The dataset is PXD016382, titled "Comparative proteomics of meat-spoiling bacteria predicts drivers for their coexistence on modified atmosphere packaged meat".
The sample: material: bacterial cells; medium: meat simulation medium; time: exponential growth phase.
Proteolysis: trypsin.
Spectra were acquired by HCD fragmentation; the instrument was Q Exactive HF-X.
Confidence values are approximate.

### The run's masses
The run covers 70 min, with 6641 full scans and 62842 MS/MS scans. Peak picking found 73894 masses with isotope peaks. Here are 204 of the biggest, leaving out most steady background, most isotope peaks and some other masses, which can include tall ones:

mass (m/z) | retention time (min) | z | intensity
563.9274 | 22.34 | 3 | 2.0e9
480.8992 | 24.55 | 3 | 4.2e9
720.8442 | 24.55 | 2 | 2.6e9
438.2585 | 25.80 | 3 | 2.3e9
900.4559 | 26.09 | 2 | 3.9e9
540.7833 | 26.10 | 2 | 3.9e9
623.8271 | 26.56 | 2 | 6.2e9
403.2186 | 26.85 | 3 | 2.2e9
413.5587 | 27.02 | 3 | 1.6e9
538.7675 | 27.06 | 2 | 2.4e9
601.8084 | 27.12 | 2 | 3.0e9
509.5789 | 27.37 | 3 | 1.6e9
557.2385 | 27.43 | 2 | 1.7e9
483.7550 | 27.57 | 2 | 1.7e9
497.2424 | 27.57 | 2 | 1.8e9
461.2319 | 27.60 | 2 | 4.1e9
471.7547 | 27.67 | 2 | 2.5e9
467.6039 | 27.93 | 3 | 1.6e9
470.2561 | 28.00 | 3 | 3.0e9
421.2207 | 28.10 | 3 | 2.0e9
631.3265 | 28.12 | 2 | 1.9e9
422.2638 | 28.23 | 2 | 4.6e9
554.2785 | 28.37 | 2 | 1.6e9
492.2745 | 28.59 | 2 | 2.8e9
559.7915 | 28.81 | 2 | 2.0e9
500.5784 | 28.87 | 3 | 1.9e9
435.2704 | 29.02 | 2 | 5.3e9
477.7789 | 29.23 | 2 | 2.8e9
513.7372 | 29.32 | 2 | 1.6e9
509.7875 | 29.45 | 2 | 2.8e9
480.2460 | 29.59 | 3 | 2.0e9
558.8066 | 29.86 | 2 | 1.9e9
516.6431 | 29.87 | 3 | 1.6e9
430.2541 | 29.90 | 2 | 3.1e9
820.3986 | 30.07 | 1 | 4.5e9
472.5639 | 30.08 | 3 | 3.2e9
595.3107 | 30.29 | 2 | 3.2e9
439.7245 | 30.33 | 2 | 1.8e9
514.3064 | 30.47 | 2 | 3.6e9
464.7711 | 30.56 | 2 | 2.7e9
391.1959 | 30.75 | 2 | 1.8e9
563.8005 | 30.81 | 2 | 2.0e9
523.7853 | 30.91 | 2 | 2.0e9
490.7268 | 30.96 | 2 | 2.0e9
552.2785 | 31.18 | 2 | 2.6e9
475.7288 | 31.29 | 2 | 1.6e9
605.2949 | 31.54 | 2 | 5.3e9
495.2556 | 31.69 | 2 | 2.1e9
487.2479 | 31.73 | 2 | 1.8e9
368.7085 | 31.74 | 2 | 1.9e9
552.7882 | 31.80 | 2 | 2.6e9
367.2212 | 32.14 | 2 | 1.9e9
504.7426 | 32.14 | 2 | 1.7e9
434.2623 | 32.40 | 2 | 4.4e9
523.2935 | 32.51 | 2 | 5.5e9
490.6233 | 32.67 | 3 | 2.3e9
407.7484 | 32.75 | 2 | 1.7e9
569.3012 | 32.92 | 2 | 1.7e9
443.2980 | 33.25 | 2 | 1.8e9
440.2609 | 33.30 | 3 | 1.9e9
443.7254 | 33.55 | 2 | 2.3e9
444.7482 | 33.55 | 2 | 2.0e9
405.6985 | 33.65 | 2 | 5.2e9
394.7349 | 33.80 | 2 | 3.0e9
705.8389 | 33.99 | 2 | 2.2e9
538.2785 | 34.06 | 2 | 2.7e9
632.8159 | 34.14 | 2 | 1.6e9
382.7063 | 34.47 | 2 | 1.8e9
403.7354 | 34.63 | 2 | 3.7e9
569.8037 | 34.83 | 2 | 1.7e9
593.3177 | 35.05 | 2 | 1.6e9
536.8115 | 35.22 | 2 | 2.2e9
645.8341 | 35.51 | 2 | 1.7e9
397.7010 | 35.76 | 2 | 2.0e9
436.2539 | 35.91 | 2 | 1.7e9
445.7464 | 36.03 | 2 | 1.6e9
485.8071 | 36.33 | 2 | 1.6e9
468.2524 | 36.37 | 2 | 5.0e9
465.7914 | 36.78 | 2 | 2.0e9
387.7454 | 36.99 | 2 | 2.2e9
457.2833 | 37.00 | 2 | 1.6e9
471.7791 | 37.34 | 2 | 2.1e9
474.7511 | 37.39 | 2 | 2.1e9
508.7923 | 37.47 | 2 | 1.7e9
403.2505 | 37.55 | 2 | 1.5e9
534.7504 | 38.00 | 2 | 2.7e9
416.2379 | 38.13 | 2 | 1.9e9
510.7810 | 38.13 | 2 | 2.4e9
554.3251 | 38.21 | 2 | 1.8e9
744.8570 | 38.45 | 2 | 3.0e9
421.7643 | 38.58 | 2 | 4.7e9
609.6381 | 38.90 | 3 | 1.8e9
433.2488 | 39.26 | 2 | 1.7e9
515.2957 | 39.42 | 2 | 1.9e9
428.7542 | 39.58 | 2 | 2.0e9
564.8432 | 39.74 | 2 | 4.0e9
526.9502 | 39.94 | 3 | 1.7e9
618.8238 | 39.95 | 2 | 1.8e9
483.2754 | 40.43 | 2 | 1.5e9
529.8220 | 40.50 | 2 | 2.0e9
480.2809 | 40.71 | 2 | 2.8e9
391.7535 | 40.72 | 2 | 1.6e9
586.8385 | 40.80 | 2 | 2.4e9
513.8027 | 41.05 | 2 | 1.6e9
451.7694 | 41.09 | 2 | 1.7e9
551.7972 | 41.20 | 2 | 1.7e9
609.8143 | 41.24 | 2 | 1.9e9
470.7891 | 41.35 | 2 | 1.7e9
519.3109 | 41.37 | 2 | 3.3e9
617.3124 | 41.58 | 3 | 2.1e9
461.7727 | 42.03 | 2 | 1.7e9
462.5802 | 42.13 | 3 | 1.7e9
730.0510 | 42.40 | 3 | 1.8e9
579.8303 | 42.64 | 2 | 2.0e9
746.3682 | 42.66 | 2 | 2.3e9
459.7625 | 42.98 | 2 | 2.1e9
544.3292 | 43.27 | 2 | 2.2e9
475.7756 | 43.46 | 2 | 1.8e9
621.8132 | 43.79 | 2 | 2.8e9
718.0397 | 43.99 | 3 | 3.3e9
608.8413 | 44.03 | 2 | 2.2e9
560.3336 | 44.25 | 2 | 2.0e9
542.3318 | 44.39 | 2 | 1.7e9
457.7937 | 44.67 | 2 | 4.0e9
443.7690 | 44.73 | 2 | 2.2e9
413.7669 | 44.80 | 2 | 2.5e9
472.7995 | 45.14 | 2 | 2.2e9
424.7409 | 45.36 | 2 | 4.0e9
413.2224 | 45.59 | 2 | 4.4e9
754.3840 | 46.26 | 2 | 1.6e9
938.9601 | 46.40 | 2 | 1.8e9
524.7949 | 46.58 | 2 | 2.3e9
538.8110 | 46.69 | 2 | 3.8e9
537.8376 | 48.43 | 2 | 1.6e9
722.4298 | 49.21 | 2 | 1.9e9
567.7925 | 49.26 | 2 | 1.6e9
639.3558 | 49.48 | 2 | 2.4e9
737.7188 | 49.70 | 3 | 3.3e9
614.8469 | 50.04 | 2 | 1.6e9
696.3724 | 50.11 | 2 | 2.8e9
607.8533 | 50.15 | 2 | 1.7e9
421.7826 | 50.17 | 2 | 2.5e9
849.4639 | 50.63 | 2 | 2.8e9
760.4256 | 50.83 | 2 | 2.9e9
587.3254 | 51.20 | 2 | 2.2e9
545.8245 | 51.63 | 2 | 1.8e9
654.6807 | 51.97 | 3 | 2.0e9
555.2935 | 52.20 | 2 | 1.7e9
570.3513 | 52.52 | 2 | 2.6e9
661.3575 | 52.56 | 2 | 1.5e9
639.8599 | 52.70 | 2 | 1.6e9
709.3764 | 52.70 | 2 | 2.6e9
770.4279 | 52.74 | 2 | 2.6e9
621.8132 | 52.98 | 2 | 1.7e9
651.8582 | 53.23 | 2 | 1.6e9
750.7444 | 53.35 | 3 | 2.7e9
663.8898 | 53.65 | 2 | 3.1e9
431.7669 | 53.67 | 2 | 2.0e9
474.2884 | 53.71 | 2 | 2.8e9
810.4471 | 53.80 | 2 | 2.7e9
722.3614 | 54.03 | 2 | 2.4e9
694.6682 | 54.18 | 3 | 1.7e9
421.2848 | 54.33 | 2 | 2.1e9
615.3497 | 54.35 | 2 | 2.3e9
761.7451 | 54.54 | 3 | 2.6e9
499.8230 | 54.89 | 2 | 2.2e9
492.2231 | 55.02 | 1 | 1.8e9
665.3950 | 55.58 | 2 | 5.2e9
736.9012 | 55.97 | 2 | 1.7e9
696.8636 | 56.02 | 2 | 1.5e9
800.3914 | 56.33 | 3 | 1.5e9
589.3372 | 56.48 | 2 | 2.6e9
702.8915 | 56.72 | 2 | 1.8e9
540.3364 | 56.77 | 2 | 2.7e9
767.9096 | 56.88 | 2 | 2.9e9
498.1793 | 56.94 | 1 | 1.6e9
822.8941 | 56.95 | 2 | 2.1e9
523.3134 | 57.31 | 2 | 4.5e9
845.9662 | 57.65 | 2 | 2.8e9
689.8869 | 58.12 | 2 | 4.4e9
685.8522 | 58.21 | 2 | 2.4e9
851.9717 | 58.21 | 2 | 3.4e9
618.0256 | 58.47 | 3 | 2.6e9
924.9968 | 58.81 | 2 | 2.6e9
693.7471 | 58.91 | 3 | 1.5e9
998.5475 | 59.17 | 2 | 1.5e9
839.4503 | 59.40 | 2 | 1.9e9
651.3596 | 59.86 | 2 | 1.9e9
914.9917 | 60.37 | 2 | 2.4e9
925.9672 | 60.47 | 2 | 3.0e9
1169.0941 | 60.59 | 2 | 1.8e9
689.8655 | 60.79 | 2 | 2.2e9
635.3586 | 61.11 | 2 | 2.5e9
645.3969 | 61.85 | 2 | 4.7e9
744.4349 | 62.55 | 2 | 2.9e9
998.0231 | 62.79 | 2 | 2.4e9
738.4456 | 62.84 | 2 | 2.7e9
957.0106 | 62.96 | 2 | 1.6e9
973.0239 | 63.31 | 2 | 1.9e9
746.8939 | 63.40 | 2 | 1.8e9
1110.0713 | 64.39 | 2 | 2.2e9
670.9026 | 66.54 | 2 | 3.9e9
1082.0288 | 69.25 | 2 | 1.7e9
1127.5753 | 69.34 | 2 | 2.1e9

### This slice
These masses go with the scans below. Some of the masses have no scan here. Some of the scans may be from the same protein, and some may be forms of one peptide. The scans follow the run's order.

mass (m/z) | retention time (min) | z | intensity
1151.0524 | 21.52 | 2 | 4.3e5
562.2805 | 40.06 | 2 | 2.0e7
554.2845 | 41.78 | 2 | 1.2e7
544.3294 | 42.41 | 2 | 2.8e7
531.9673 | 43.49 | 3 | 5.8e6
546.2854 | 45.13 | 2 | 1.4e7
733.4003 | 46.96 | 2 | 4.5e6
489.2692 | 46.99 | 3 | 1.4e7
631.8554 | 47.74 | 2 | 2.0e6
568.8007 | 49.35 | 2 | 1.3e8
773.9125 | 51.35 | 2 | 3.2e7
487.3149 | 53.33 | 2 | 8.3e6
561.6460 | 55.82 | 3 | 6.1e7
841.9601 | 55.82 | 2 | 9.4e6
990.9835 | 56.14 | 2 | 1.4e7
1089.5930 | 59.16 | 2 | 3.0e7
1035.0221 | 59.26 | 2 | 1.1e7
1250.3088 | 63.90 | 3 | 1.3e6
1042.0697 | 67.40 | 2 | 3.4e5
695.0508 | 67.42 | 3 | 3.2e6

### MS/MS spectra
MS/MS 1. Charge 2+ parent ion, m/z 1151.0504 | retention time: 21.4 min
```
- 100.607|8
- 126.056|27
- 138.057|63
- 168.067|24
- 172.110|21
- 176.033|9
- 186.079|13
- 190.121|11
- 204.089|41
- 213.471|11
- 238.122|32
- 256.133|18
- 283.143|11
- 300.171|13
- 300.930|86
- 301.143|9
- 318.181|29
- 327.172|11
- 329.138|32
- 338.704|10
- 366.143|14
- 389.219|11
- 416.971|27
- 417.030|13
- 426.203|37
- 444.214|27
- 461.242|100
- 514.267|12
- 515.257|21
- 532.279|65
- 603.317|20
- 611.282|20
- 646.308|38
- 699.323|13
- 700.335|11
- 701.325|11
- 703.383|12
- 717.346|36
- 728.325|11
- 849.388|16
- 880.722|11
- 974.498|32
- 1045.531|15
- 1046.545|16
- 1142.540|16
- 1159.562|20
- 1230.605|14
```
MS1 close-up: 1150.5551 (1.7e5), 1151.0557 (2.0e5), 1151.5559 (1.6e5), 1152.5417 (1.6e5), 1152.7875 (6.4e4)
Top candidate: no confident match

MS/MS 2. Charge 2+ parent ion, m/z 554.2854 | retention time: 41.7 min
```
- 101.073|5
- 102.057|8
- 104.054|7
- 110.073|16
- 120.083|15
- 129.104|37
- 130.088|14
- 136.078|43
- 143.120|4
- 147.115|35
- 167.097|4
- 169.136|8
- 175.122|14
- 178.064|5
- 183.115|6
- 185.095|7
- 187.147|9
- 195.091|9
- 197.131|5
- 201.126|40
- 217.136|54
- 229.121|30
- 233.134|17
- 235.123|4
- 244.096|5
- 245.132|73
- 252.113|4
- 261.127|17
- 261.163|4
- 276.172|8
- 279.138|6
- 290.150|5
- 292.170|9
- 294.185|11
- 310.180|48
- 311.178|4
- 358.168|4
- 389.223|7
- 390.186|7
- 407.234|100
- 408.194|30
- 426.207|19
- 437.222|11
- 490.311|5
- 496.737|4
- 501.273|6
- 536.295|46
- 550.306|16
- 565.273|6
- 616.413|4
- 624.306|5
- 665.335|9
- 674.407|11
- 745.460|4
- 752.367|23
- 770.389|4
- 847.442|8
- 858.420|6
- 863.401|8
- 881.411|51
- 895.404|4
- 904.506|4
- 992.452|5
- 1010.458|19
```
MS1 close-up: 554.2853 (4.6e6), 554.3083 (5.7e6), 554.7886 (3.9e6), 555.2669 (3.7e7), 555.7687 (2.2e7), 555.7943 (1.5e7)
Top candidate: M[Oxidation]LNENPFVK
Certainty: very likely, 85%
Source protein: N-acetyldiaminopimelate deacetylase (RAK27_06825, A0AAW9JS69)
Labelled peaks:
| m/z | ion |
|---|---|
| 147.115 | y1+ |
| 261.127 | b2+ |
| 233.134 | a2+ |
| 120.083 | imm. F |
| 130.088 | y1-NH3+ |
| 847.442 | y7+ |
| 104.054 | imm. M |
| 490.311 | y4+ |

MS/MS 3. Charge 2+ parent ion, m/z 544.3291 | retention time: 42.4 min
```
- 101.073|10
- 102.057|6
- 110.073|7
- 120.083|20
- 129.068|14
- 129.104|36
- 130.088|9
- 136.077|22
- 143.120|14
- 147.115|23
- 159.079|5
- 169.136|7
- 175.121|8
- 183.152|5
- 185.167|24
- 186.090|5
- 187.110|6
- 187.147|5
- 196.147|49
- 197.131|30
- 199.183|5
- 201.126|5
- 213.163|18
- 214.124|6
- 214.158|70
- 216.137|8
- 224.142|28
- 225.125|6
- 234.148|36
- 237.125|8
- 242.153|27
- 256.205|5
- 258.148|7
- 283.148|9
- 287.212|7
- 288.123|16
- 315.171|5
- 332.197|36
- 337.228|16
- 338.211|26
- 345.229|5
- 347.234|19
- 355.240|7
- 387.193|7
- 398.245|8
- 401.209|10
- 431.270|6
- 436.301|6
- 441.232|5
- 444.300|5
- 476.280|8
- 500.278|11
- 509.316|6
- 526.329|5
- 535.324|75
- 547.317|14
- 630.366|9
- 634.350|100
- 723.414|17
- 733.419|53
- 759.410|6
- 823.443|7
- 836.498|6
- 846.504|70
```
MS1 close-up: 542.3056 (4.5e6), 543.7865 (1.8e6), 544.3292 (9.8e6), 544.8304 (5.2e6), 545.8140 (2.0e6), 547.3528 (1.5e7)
Top candidate: QILVSAEISK
Certainty: near certain, 99%
Source protein: RNA methyltransferase (RAK27_06995, A0AAW9JPL6)
Labelled peaks:
| m/z | ion |
|---|---|
| 634.350 | y6+ |
| 535.324 | prec-H2O++ |
| 214.158 | a2+ |
| 846.504 | y8+ |
| 733.419 | y7+ |
| 129.104 | y1-H2O+ |
| 234.148 | y2+ |
| 224.142 | b2-H2O+ |
| 242.153 | b2+ |
| 338.211 | b3-NH3+ |
| 185.167 | LV-CO internal |
| 147.115 | y1+ |
| 347.234 | y3+ |
| 213.163 | LV internal |
| 723.414 | b7-H2O+ |
| 288.123 | SAE internal |
| 337.228 | b3-H2O+ |
| 547.317 | y5+ |
| 401.209 | SAEI internal |
| 101.073 | a1+ |
| 130.088 | y1-NH3+ |
| 476.280 | y4+ |
| 216.137 | y2-H2O+ |
| 355.240 | b3+ |
| 387.193 | VSAE internal |
| 258.148 | VSA internal |
| 225.125 | b2-NH3+ |
| 836.498 | b8-H2O+ |
| 436.301 | b4-H2O+ |
| 102.057 | imm. E |
| 187.110 | VS internal |
| 159.079 | SA internal |
| 201.126 | IS internal |

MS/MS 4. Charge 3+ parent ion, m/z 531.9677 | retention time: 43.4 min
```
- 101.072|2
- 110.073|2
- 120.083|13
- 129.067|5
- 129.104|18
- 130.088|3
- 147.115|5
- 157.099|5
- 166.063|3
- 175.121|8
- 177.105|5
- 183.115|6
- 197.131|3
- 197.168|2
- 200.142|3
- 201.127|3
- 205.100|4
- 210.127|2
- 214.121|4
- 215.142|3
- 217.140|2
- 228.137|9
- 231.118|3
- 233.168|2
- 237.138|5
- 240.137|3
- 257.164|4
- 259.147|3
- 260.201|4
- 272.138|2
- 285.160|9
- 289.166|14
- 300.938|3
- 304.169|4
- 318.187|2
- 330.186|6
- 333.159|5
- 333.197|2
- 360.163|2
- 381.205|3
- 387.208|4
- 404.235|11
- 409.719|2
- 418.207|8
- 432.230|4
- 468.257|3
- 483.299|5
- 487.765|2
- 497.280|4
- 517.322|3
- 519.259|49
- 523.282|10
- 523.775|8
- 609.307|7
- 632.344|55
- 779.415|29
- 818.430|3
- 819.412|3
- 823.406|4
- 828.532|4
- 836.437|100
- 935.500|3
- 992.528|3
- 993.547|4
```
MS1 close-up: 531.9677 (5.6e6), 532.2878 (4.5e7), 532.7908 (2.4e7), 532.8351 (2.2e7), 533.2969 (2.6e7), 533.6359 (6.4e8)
Top candidate: KIMDLPQEHLEIK
Certainty: very likely, 90%
Source protein: N-acetyldiaminopimelate deacetylase (RAK27_06825, A0AAW9JS69)
Labelled peaks:
| m/z | ion |
|---|---|
| 147.115 | y1+ |
| 260.201 | y2+ |
| 993.547 | y8+ |
| 497.280 | y8++ |
| 130.088 | y1-NH3+ |
| 110.073 | imm. H |
| 101.072 | imm. Q |

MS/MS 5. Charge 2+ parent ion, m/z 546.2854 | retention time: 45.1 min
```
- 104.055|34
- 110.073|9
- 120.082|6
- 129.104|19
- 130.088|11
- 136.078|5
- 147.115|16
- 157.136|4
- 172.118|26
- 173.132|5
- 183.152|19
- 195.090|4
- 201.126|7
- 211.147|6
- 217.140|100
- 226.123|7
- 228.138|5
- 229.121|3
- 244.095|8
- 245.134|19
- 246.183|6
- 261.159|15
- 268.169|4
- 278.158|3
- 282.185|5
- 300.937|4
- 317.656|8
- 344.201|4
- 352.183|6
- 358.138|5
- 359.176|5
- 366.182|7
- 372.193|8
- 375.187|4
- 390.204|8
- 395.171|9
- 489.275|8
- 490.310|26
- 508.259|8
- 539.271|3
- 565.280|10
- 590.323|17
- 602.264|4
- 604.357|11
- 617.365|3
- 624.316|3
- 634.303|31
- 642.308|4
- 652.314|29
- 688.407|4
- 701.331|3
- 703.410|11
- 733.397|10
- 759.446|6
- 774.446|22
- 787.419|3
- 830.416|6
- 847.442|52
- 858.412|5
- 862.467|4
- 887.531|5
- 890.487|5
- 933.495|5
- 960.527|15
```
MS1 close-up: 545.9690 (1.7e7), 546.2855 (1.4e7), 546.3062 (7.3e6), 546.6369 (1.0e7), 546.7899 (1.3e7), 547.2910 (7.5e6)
Compared with scan 2, this peptide measures about 16.00 Da lighter. Shared peaks include that scan's y1+, y4+ and y7+. Shifted by that mass: that scan's b2+ to 245.134.
Top candidate: MLNENPFVK
Certainty: very likely, 90%
Source protein: N-acetyldiaminopimelate deacetylase (RAK27_06825, A0AAW9JS69)
Labelled peaks:
| m/z | ion |
|---|---|
| 217.140 | a2+ |
| 847.442 | y7+ |
| 104.055 | imm. M |
| 490.310 | y4+ |
| 129.104 | y1-H2O+ |
| 245.134 | b2+ |
| 147.115 | y1+ |
| 960.527 | y8+ |
| 130.088 | y1-NH3+ |
| 604.357 | y5+ |
| 733.397 | y6+ |
| 244.095 | NE internal |
| 830.416 | y7-NH3+ |
| 246.183 | y2+ |
| 120.082 | imm. F |
| 228.138 | LN internal |
| 358.138 | NEN internal |
| 359.176 | b3+ |
| 602.264 | b5+ |
| 344.201 | PFV internal |
Likely also present: HGEALGSPIALTVENK, charge 3, m/z 545.97; its peaks: b2+ 195.090, y2+ 261.159, y3+ 390.204, b4+ 395.171, y4+ 489.275, b5+ 508.259, b6+ 565.280, y5+ 590.323, b7+ 652.314, y6+ 703.410, y7+ 774.446, y8+ 887.531, b10+ 933.495

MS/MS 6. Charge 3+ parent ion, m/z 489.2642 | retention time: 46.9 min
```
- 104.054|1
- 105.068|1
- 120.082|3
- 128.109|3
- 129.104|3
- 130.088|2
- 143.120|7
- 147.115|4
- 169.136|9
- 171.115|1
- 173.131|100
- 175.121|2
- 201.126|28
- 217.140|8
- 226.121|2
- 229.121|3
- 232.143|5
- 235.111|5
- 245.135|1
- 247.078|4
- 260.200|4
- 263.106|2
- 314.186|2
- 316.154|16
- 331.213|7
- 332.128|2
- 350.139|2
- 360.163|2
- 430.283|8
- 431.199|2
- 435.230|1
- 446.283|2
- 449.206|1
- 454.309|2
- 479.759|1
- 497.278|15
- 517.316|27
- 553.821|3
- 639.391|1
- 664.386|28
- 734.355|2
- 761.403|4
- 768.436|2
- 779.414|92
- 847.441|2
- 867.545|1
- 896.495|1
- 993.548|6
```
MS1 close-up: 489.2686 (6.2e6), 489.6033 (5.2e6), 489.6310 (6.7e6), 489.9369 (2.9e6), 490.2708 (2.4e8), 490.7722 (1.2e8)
Compared with scan 4, the neutral mass is about 128.11 Da lighter. The peaks in common include scan 4's y1+, y2+, y8+ and y8++.
Top candidate: IMDLPQEHLEIK
Certainty: very likely, 90%
Source protein: N-acetyldiaminopimelate deacetylase (RAK27_06825, A0AAW9JS69)
Labelled peaks:
| m/z | ion |
|---|---|
| 497.278 | y8++ |
| 217.140 | a2+ |
| 993.548 | y8+ |
| 147.115 | y1+ |
| 260.200 | y2+ |
| 129.104 | y1-H2O+ |
| 553.821 | y9++ |
| 130.088 | y1-NH3+ |
| 360.163 | b3+ |
| 768.436 | y6+ |
| 104.054 | imm. M |
| 639.391 | y5+ |
| 245.135 | b2+ |
| 896.495 | y7+ |

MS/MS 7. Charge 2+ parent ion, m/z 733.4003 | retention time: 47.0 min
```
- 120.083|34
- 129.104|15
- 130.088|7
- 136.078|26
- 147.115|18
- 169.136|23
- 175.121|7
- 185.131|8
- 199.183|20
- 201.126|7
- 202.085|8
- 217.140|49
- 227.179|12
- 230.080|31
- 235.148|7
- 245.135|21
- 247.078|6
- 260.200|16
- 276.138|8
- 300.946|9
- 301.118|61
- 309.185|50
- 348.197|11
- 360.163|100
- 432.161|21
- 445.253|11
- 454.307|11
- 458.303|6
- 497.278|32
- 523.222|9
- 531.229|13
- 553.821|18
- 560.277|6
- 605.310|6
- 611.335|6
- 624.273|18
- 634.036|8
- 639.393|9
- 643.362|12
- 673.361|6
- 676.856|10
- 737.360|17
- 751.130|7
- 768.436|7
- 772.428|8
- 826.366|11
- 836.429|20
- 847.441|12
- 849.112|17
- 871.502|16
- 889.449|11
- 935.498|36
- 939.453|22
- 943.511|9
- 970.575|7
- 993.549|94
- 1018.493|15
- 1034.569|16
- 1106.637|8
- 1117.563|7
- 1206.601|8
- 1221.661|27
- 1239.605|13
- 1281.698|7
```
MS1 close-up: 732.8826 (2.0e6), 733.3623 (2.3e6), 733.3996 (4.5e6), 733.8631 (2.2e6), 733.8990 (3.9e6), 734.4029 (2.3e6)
The same neutral mass as scan 6, at another charge and at about the same time. Recurring here: scan 6's b3+, y1+, y2+, y5+, y6+, y8+, y8++ and y9++.
Top candidate: IMDLPQEHLEIK
Certainty: near certain, 99%
Source protein: N-acetyldiaminopimelate deacetylase (RAK27_06825, A0AAW9JS69)
Labelled peaks:
| m/z | ion |
|---|---|
| 360.163 | b3+ |
| 993.549 | y8+ |
| 217.140 | a2+ |
| 497.278 | y8++ |
| 1221.661 | y10+ |
| 245.135 | b2+ |
| 147.115 | y1+ |
| 553.821 | y9++ |
| 260.200 | y2+ |
| 129.104 | y1-H2O+ |
| 676.856 | y11++ |
| 639.393 | y5+ |
| 1206.601 | b10+ |
| 1106.637 | y9+ |
| 130.088 | y1-NH3+ |
| 768.436 | y6+ |
| 611.335 | y10++ |
| 605.310 | PQEHL internal |
Likely also present: DNAMVVVITNM[Oxidation]DK, charge 2, m/z 733.36; its peaks: b2+ 230.080, b3+ 301.118, b4+ 432.161, y4+ 523.222, b5+ 531.229, y5+ 624.273, y6+ 737.360, y7+ 836.429, y8+ 935.498, b9+ 943.511, y9+ 1034.569

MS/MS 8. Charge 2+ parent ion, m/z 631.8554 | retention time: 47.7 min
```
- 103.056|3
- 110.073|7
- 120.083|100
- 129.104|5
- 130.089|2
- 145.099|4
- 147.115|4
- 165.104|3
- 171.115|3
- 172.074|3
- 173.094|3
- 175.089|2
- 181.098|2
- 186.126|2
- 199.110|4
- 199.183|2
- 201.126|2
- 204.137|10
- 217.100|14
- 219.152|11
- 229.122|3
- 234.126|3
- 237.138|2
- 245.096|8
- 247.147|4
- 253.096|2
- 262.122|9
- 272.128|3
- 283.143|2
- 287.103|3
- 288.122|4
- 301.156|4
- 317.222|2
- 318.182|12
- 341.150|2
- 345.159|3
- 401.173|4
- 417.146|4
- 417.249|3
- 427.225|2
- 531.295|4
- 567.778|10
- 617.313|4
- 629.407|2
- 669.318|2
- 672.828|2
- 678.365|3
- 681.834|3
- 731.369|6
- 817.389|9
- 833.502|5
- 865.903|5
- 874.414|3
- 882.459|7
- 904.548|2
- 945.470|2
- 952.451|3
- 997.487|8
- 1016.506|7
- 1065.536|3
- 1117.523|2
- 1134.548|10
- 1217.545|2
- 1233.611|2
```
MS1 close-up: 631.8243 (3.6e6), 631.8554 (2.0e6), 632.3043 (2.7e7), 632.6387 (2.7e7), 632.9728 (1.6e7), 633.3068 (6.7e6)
Top candidate: TADAAGFGGVVLGK
Certainty: very likely, 90%
Source protein: RNA methyltransferase (RAK27_06995, A0AAW9JPL6)
Labelled peaks:
| m/z | ion |
|---|---|
| 120.083 | imm. F |
| 204.137 | y2+ |
| 262.122 | GFG internal |
| 129.104 | y1-H2O+ |
| 833.502 | y9+ |
| 147.115 | y1+ |
| 288.122 | b3+ |
| 145.099 | a2+ |
| 417.249 | y9++ |
| 173.094 | b2+ |
| 341.150 | b4-H2O+ |
| 186.126 | y2-H2O+ |
| 130.089 | y1-NH3+ |
| 317.222 | y3+ |
| 629.407 | y7+ |

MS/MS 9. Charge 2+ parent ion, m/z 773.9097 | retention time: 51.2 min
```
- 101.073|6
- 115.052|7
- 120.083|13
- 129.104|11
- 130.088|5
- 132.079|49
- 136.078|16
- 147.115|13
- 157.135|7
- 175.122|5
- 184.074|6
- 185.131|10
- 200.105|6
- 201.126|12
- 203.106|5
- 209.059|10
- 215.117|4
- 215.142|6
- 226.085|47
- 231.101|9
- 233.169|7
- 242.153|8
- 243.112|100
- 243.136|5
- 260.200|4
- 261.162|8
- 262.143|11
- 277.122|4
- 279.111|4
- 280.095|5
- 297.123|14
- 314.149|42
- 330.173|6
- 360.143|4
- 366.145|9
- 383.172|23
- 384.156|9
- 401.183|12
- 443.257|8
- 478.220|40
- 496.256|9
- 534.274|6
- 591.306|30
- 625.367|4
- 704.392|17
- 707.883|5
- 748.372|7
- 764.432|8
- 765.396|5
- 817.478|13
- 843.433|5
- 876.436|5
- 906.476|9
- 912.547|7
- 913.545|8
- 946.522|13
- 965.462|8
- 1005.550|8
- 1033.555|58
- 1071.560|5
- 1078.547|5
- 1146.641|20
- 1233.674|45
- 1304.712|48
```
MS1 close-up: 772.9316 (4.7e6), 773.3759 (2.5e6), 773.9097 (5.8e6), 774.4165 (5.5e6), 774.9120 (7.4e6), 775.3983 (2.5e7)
Top candidate: NQASISELIISEDK
Certainty: near certain, 99%
Source protein: RNA methyltransferase (RAK27_06995, A0AAW9JPL6)
Labelled peaks:
| m/z | ion |
|---|---|
| 243.112 | b2+ |
| 1033.555 | y9+ |
| 1304.712 | y12+ |
| 226.085 | b2-NH3+ |
| 1233.674 | y11+ |
| 314.149 | b3+ |
| 478.220 | y4+ |
| 591.306 | y5+ |
| 383.172 | b4-H2O+ |
| 1146.641 | y10+ |
| 704.392 | y6+ |
| 297.123 | b3-NH3+ |
| 946.522 | y8+ |
| 147.115 | y1+ |
| 817.478 | y7+ |
| 201.126 | SI internal |
| 401.183 | b4+ |
| 262.143 | y2+ |
| 129.104 | y1-H2O+ |
| 384.156 | b4-NH3+ |
| 496.256 | b5-H2O+ |
| 443.257 | ISEL internal |
| 101.073 | imm. Q |
| 330.173 | ISE internal |
| 215.142 | EL-CO internal |
| 200.105 | QA internal |
| 243.136 | EL internal |
| 130.088 | y1-NH3+ |
| 707.883 | y13-H2O++ |
| 765.396 | prec-NH3++ |
| 843.433 | b8+ |
| 215.117 | a2+ |

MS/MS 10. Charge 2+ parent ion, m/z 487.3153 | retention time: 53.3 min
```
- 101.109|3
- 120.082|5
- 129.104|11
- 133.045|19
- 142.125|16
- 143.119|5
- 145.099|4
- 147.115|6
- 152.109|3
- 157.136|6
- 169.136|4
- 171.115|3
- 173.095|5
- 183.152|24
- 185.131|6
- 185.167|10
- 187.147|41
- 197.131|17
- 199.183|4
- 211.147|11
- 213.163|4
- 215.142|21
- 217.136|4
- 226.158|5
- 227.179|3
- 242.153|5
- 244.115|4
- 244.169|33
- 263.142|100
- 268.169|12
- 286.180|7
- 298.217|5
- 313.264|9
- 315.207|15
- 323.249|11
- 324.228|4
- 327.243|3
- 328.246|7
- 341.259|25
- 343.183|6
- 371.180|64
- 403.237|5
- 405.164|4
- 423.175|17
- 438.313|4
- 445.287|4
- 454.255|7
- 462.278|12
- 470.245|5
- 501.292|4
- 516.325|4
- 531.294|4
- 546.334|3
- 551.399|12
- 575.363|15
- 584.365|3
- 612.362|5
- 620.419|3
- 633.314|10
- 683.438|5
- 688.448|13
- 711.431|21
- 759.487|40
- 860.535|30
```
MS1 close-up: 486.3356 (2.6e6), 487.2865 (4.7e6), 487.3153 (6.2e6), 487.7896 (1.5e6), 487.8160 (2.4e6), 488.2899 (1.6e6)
Top candidate: LTALGKSKR
Certainty: toss-up, 50%
Source protein: 5'-methylthioadenosine/S-adenosylhomocysteine nucleosidase (KII88_01050, A0AB35FWY0, Leuconostoc gelidum), if the peptide is right
Labelled peaks:
| m/z | ion |
|---|---|
| 187.147 | a2+ |
| 759.487 | y7+ |
| 860.535 | y8+ |
| 215.142 | b2+ |
| 197.131 | b2-H2O+ |
| 575.363 | y5+ |
| 688.448 | y6+ |
| 268.169 | b3-H2O+ |
| 286.180 | b3+ |
| 242.153 | ALG internal |
| 101.109 | imm. K |

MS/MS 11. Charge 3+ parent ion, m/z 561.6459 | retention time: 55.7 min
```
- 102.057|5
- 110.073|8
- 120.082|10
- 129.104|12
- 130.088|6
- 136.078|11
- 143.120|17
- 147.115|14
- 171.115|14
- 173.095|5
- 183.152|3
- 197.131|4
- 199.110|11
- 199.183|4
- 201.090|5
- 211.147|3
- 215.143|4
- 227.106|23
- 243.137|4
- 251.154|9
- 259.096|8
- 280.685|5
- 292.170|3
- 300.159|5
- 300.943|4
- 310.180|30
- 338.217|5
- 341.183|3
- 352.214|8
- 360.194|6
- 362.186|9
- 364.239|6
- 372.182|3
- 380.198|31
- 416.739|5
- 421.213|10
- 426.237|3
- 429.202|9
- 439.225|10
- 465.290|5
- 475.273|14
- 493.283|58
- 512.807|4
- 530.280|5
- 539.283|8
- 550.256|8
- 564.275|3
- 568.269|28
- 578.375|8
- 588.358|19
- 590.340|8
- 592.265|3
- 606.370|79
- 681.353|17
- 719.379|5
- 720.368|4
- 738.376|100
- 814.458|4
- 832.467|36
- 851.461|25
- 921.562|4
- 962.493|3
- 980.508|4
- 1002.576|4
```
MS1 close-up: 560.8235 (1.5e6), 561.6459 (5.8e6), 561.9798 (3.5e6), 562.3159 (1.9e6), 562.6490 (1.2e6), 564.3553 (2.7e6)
Top candidate: ELHLIPEIGLEEYK
Certainty: near certain, 99%
Source protein: N-acetyldiaminopimelate deacetylase (RAK27_06825, A0AAW9JS69)
Labelled peaks:
| m/z | ion |
|---|---|
| 738.376 | y6+ |
| 606.370 | b5+ |
| 493.283 | b4+ |
| 832.467 | b7+ |
| 380.198 | b3+ |
| 310.180 | y2+ |
| 568.269 | y4+ |
| 851.461 | y7+ |
| 227.106 | PE internal |
| 588.358 | b5-H2O+ |
| 681.353 | y5+ |
| 143.120 | IG-CO internal |
| 147.115 | y1+ |
| 475.273 | b4-H2O+ |
| 171.115 | IG internal |
| 129.104 | y1-H2O+ |
| 136.078 | imm. Y |
| 199.110 | PE-CO internal |
| 439.225 | y3+ |
| 421.213 | y3-H2O+ |
| 362.186 | b3-H2O+ |
| 429.202 | GLEE internal |
| 251.154 | LH internal |
| 539.283 | y9++ |
| 578.375 | a5+ |
| 550.256 | y4-H2O+ |
| 352.214 | b6++ |
| 259.096 | EE internal |
| 110.073 | imm. H |
| 130.088 | y1-NH3+ |
| 364.239 | LHL internal |
| 465.290 | a4+ |
| 416.739 | b7++ |
| 300.159 | EIG internal |
| 102.057 | a1+ |
| 530.280 | y9-H2O++ |
| 215.143 | a2+ |
| 814.458 | b7-H2O+ |
| 980.508 | y8+ |
| 243.137 | b2+ |
| 1002.576 | b9+ |
| 720.368 | y6-H2O+ |
| 962.493 | y8-H2O+ |
| 183.152 | IP-CO internal |
| 426.237 | y7++ |
| 372.182 | LEE internal |
| 341.183 | y5++ |
| 292.170 | y2-H2O+ |
| 211.147 | IP internal |

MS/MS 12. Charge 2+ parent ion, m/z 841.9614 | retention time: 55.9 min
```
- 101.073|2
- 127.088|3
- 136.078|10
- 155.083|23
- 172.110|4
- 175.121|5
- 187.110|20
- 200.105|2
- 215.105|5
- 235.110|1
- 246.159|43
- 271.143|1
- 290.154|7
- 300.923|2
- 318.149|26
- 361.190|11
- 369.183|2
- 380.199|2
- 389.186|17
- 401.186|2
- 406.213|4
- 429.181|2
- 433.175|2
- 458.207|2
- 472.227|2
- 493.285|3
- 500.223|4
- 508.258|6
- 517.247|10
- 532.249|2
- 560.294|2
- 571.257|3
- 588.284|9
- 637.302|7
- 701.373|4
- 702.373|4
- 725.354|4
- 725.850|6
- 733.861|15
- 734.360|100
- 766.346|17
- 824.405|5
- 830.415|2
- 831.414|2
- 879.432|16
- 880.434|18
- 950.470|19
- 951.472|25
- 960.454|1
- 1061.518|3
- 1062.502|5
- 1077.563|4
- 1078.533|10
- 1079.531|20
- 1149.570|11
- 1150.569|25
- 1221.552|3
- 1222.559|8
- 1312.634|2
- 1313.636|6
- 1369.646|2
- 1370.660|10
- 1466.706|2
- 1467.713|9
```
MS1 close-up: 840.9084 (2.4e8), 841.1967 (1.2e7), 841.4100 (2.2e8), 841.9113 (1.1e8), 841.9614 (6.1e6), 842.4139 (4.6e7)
Top candidate: ELHLIPEIGLEEYK
Certainty: toss-up, 60%
Source protein: N-acetyldiaminopimelate deacetylase (RAK27_06825, A0AAW9JS69), if the peptide is right
Labelled peaks:
| m/z | ion |
|---|---|
| 136.078 | imm. Y |
| 1077.563 | y9+ |
| 493.285 | b4+ |
| 380.199 | b3+ |

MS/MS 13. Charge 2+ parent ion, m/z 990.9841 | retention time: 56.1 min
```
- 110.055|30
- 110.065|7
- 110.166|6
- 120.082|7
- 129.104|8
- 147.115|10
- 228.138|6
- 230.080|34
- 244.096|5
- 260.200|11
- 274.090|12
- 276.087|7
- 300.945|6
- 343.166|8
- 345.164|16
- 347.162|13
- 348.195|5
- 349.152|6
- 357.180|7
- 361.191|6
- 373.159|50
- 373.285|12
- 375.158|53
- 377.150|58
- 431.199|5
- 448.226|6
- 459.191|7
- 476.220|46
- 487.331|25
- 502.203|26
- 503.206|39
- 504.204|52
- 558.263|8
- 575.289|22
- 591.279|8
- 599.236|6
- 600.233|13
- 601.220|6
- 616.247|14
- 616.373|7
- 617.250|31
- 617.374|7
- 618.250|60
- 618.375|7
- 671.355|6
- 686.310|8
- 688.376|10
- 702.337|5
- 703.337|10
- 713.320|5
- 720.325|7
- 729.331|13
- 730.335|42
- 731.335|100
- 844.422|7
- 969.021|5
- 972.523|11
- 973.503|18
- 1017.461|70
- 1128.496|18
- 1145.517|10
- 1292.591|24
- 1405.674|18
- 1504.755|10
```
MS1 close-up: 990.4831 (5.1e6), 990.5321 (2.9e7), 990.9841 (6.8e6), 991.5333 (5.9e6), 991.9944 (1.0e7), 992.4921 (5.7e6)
Top candidate: DNFVVLFQPAEENESGGK isolated at M+1
Certainty: near certain, 99%
Source protein: N-acetyldiaminopimelate deacetylase (RAK27_06825, A0AAW9JS69)
Labelled peaks:
| m/z | ion |
|---|---|
| 1017.461 | y10+ |
| 377.150 | b3+ |
| 476.220 | b4+ |
| 230.080 | b2+ |
| 1292.591 | y12+ |
| 575.289 | b5+ |
| 1128.496 | y11-NH3+ |
| 1405.674 | y13+ |
| 1145.517 | y11+ |
| 703.337 | y13++ |
| 688.376 | b6+ |
| 147.115 | y1+ |
| 1504.755 | y14+ |
| 558.263 | b5-NH3+ |
| 591.279 | y6+ |
| 129.104 | y1-H2O+ |
| 720.325 | y7+ |
| 120.082 | imm. F |
| 459.191 | b4-NH3+ |
| 448.226 | a4+ |
| 361.191 | NFV internal |
| 349.152 | a3+ |
| 348.195 | y4+ |

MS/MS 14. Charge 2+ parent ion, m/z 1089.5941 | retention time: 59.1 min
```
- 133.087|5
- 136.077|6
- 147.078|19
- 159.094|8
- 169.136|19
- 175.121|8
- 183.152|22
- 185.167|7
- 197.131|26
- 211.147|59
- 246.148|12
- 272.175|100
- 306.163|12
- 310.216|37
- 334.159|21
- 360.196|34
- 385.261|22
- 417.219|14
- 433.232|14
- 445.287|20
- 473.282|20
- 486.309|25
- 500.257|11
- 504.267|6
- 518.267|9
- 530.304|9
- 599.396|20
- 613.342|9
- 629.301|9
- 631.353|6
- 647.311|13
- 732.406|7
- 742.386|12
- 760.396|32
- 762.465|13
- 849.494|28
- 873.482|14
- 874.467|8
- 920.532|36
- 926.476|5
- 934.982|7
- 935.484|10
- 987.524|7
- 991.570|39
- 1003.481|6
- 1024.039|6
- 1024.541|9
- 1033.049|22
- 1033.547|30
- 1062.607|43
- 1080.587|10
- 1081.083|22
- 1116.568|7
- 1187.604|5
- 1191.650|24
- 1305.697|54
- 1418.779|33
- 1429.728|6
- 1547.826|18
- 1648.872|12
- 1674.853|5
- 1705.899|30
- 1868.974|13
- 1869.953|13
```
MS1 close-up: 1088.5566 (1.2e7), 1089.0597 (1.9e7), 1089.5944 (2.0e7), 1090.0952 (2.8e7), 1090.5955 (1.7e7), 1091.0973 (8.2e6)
Top candidate: IPVYGTELNEAAASYLTIPR
Certainty: near certain, 99%
Source protein: RNA methyltransferase (RAK27_06995, A0AAW9JPL6)
Labelled peaks:
| m/z | ion |
|---|---|
| 272.175 | y2+ |
| 211.147 | b2+ |
| 1305.697 | y12+ |
| 1062.607 | y10+ |
| 991.570 | y9+ |
| 310.216 | b3+ |
| 920.532 | y8+ |
| 360.196 | PVY internal |
| 1418.779 | y13+ |
| 760.396 | b7+ |
| 1033.547 | y19++ 13C |
| 1705.899 | y16+ |
| 849.494 | y7+ |
| 197.131 | PV internal |
| 486.309 | y4+ |
| 1191.650 | y11+ |
| 385.261 | y3+ |
| 1081.083 | prec-NH3++ |
| 1033.049 | y19++ |
| 183.152 | a2+ |
| 473.282 | b4+ |
| 445.287 | a4+ |
| 599.396 | y5+ |
| 169.136 | PV-CO internal |
| 1547.826 | y14+ |
| 417.219 | PVYG internal |
| 873.482 | b8+ |
| 762.465 | y6+ |
| 647.311 | PVYGTE internal |
| 1868.974 | y17+ |
| 1648.872 | y15+ |
| 742.386 | b7-H2O+ |
| 1080.587 | prec-H2O++ |
| 935.484 | y17++ 13C |
| 530.304 | b5+ |
| 518.267 | PVYGT internal |
| 613.342 | b6-H2O+ |
| 1024.541 | y19-NH3++ |
| 175.121 | y1+ |
| 934.982 | y17++ |
| 1116.568 | b10+ |
| 732.406 | a7+ |
| 987.524 | b9+ |
| 631.353 | b6+ |
| 1024.039 | y19-H2O++ |
| 136.077 | imm. Y |
| 1674.853 | b16-H2O+ |
| 1187.604 | b11+ |
| 926.476 | y17-NH3++ |

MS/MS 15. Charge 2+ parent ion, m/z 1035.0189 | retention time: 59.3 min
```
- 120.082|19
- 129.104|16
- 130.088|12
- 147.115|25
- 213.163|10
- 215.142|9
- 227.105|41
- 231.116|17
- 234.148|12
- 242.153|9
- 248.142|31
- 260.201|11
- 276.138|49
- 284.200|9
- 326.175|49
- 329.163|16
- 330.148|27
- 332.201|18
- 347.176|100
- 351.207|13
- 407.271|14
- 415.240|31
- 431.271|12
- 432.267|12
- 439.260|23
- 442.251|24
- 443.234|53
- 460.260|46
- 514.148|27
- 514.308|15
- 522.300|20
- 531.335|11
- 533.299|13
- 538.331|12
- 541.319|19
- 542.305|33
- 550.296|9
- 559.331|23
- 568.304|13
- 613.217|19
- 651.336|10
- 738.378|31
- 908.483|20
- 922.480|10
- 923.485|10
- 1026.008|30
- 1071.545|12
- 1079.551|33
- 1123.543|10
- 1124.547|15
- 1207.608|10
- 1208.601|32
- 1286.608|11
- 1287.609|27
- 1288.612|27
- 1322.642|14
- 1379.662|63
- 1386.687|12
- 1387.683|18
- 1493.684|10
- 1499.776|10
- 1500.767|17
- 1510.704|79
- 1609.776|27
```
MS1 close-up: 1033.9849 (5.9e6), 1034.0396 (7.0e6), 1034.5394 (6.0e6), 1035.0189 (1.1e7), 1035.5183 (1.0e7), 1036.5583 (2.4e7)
Top candidate: QFALVMGNEGNGLSEDFLK
Certainty: near certain, 99%
Source protein: RNA methyltransferase (RAK27_06995, A0AAW9JPL6)
Labelled peaks:
| m/z | ion |
|---|---|
| 347.176 | b3+ |
| 1510.704 | y14+ |
| 1379.662 | y13+ |
| 443.234 | b4-NH3+ |
| 276.138 | b2+ |
| 460.260 | b4+ |
| 542.305 | b5-NH3+ |
| 1079.551 | y10+ |
| 1208.601 | y11+ |
| 738.378 | y6+ |
| 415.240 | ALVM internal |
| 248.142 | a2+ |
| 1026.008 | prec-H2O++ |
| 1609.776 | y15+ |
| 330.148 | b3-NH3+ |
| 147.115 | y1+ |
| 442.251 | b4-H2O+ |
| 559.331 | b5+ |
| 908.483 | y8+ |
| 522.300 | y4+ |
| 120.082 | imm. F |
| 541.319 | b5-H2O+ |
| 332.201 | FAL internal |
| 329.163 | b3-H2O+ |
| 129.104 | y1-H2O+ |
| 1322.642 | y12+ |
| 407.271 | y3+ |
| 431.271 | FALV internal |
| 130.088 | y1-NH3+ |
| 432.267 | a4+ |
| 531.335 | a5+ |
| 260.201 | y2+ |
| 1493.684 | y14-NH3+ |
| 213.163 | LV internal |
| 284.200 | ALV internal |
Likely also present: ELPEVLVYSDGMTVADISK, charge 2, m/z 1033.53; its peaks: y2+ 234.148, y5+ 533.299, b5+ 568.304, y11+ 1123.543, y12+ 1286.608

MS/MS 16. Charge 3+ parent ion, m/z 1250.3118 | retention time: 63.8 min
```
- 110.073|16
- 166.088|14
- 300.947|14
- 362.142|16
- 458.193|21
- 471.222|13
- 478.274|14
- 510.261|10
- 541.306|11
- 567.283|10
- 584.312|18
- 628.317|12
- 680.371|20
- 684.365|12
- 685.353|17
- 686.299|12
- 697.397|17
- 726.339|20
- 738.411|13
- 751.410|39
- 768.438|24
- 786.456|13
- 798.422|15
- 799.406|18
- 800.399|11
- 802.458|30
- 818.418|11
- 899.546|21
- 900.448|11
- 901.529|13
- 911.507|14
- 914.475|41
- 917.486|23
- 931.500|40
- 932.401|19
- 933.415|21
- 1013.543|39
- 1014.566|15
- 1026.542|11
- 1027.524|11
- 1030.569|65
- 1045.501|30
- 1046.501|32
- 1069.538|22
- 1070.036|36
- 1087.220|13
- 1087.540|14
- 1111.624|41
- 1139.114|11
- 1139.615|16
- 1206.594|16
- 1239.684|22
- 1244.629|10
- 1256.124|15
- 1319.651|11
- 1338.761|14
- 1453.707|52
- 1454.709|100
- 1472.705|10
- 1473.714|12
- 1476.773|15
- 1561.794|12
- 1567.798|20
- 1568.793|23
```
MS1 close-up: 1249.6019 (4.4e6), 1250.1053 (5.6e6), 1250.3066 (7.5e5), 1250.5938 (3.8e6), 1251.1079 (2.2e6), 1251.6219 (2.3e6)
Top candidate: LVYDHGLLDEWMPDEIYALHVQPDLPVGTIGSR
Certainty: very likely, 90%
Source protein: N-acetyldiaminopimelate deacetylase (RAK27_06825, A0AAW9JS69)
Labelled peaks:
| m/z | ion |
|---|---|
| 1454.709 | b12-H2O+ |
| 1111.624 | y11+ |
| 1045.501 | b17++ |
| 768.438 | y8-H2O+ |
| 1239.684 | y12+ |
| 899.546 | y9+ |
| 1139.615 | y21++ 13C |
| 110.073 | imm. H |
| 798.422 | b7+ |
| 1014.566 | y10+ |
| 1338.761 | y13+ |
| 911.507 | b8+ |
| 786.456 | y8+ |
| 738.411 | y14++ |
| 1473.714 | b25-NH3++ |
| 628.317 | b5+ |
| 1026.542 | b9+ |
| 1319.651 | b22++ |
| 1139.114 | y21++ |
| 1244.629 | prec-NH3+++ |
| 1472.705 | b12+ |

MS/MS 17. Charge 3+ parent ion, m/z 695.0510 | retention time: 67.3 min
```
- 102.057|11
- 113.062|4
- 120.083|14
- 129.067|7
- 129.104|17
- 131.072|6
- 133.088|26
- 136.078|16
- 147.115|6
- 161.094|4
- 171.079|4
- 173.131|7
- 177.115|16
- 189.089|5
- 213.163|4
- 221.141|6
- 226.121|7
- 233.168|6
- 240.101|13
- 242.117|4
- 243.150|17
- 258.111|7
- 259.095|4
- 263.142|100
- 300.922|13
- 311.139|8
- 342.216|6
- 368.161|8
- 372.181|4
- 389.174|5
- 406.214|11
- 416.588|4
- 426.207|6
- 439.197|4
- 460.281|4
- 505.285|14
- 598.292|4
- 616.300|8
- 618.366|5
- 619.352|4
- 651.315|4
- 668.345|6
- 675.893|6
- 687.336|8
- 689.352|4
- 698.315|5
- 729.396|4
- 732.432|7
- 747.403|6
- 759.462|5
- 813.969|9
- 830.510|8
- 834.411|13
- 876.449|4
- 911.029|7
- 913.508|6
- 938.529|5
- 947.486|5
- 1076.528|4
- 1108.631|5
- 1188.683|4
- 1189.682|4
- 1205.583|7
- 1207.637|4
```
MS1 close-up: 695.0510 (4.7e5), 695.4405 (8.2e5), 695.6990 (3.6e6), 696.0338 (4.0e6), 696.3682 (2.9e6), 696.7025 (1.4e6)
Top candidate: EQAGAYLIEGIHLIDEAIK
Certainty: near certain, 99%
Source protein: RNA methyltransferase (RAK27_06995, A0AAW9JPL6)
Labelled peaks:
| m/z | ion |
|---|---|
| 129.104 | y1-H2O+ |
| 136.078 | imm. Y |
| 240.101 | b2-H2O+ |
| 102.057 | a1+ |
| 813.969 | y14++ |
| 311.139 | b3-H2O+ |
| 368.161 | b4-H2O+ |
| 732.432 | y13++ |
| 258.111 | b2+ |
| 913.508 | y17++ |
| 147.115 | y1+ |
| 675.893 | y12++ |
| 938.529 | y8+ |
| 1108.631 | y10+ |
| 619.352 | y11++ |
| 460.281 | y4+ |
| 439.197 | b5-H2O+ |

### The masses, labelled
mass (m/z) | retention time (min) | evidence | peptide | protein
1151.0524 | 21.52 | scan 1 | unknown | -
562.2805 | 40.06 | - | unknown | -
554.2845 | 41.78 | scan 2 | M[Oxidation]LNENPFVK | N-acetyldiaminopimelate deacetylase (A0AAW9JS69)
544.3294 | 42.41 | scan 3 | QILVSAEISK | RNA methyltransferase (A0AAW9JPL6)
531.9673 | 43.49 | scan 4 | KIMDLPQEHLEIK | N-acetyldiaminopimelate deacetylase (A0AAW9JS69)
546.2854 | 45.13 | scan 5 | MLNENPFVK | N-acetyldiaminopimelate deacetylase (A0AAW9JS69)
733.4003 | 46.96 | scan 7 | IMDLPQEHLEIK | N-acetyldiaminopimelate deacetylase (A0AAW9JS69)
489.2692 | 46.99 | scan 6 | IMDLPQEHLEIK | N-acetyldiaminopimelate deacetylase (A0AAW9JS69)
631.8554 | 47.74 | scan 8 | TADAAGFGGVVLGK | RNA methyltransferase (A0AAW9JPL6)
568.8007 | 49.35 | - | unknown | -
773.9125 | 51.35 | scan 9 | NQASISELIISEDK | RNA methyltransferase (A0AAW9JPL6)
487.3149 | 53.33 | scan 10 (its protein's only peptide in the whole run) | LTALGKSKR (only a guess) | 5'-methylthioadenosine/S-adenosylhomocysteine nucleosidase (A0AB35FWY0), if the peptide is right (rests on one peptide)
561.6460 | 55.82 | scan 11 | ELHLIPEIGLEEYK | N-acetyldiaminopimelate deacetylase (A0AAW9JS69)
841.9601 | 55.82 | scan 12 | ELHLIPEIGLEEYK (uncertain) | N-acetyldiaminopimelate deacetylase (A0AAW9JS69), if the peptide is right
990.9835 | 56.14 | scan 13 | DNFVVLFQPAEENESGGK isolated at M+1 | N-acetyldiaminopimelate deacetylase (A0AAW9JS69)
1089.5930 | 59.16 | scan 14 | IPVYGTELNEAAASYLTIPR | RNA methyltransferase (A0AAW9JPL6)
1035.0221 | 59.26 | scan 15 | QFALVMGNEGNGLSEDFLK | RNA methyltransferase (A0AAW9JPL6)
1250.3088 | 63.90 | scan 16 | LVYDHGLLDEWMPDEIYALHVQPDLPVGTIGSR | N-acetyldiaminopimelate deacetylase (A0AAW9JS69)
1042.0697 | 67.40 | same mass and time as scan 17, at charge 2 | EQAGAYLIEGIHLIDEAIK | RNA methyltransferase (A0AAW9JPL6)
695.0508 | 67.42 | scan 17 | EQAGAYLIEGIHLIDEAIK | RNA methyltransferase (A0AAW9JPL6)

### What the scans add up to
- Scans 2, 4, 5, 6, 7, 11, 13 and 16: 6 peptides of N-acetyldiaminopimelate deacetylase (RAK27_06825, A0AAW9JS69). These scans cover residues 1-9, 13-26, 34-46 and 118-168 of its 378 residues. Scan 12 may belong here too.
- Scans 3, 8, 9, 14, 15 and 17: 6 peptides of RNA methyltransferase (RAK27_06995, A0AAW9JPL6). These scans cover residues 25-57, 70-79, 127-140, 180-199 and 202-220 of its 254 residues.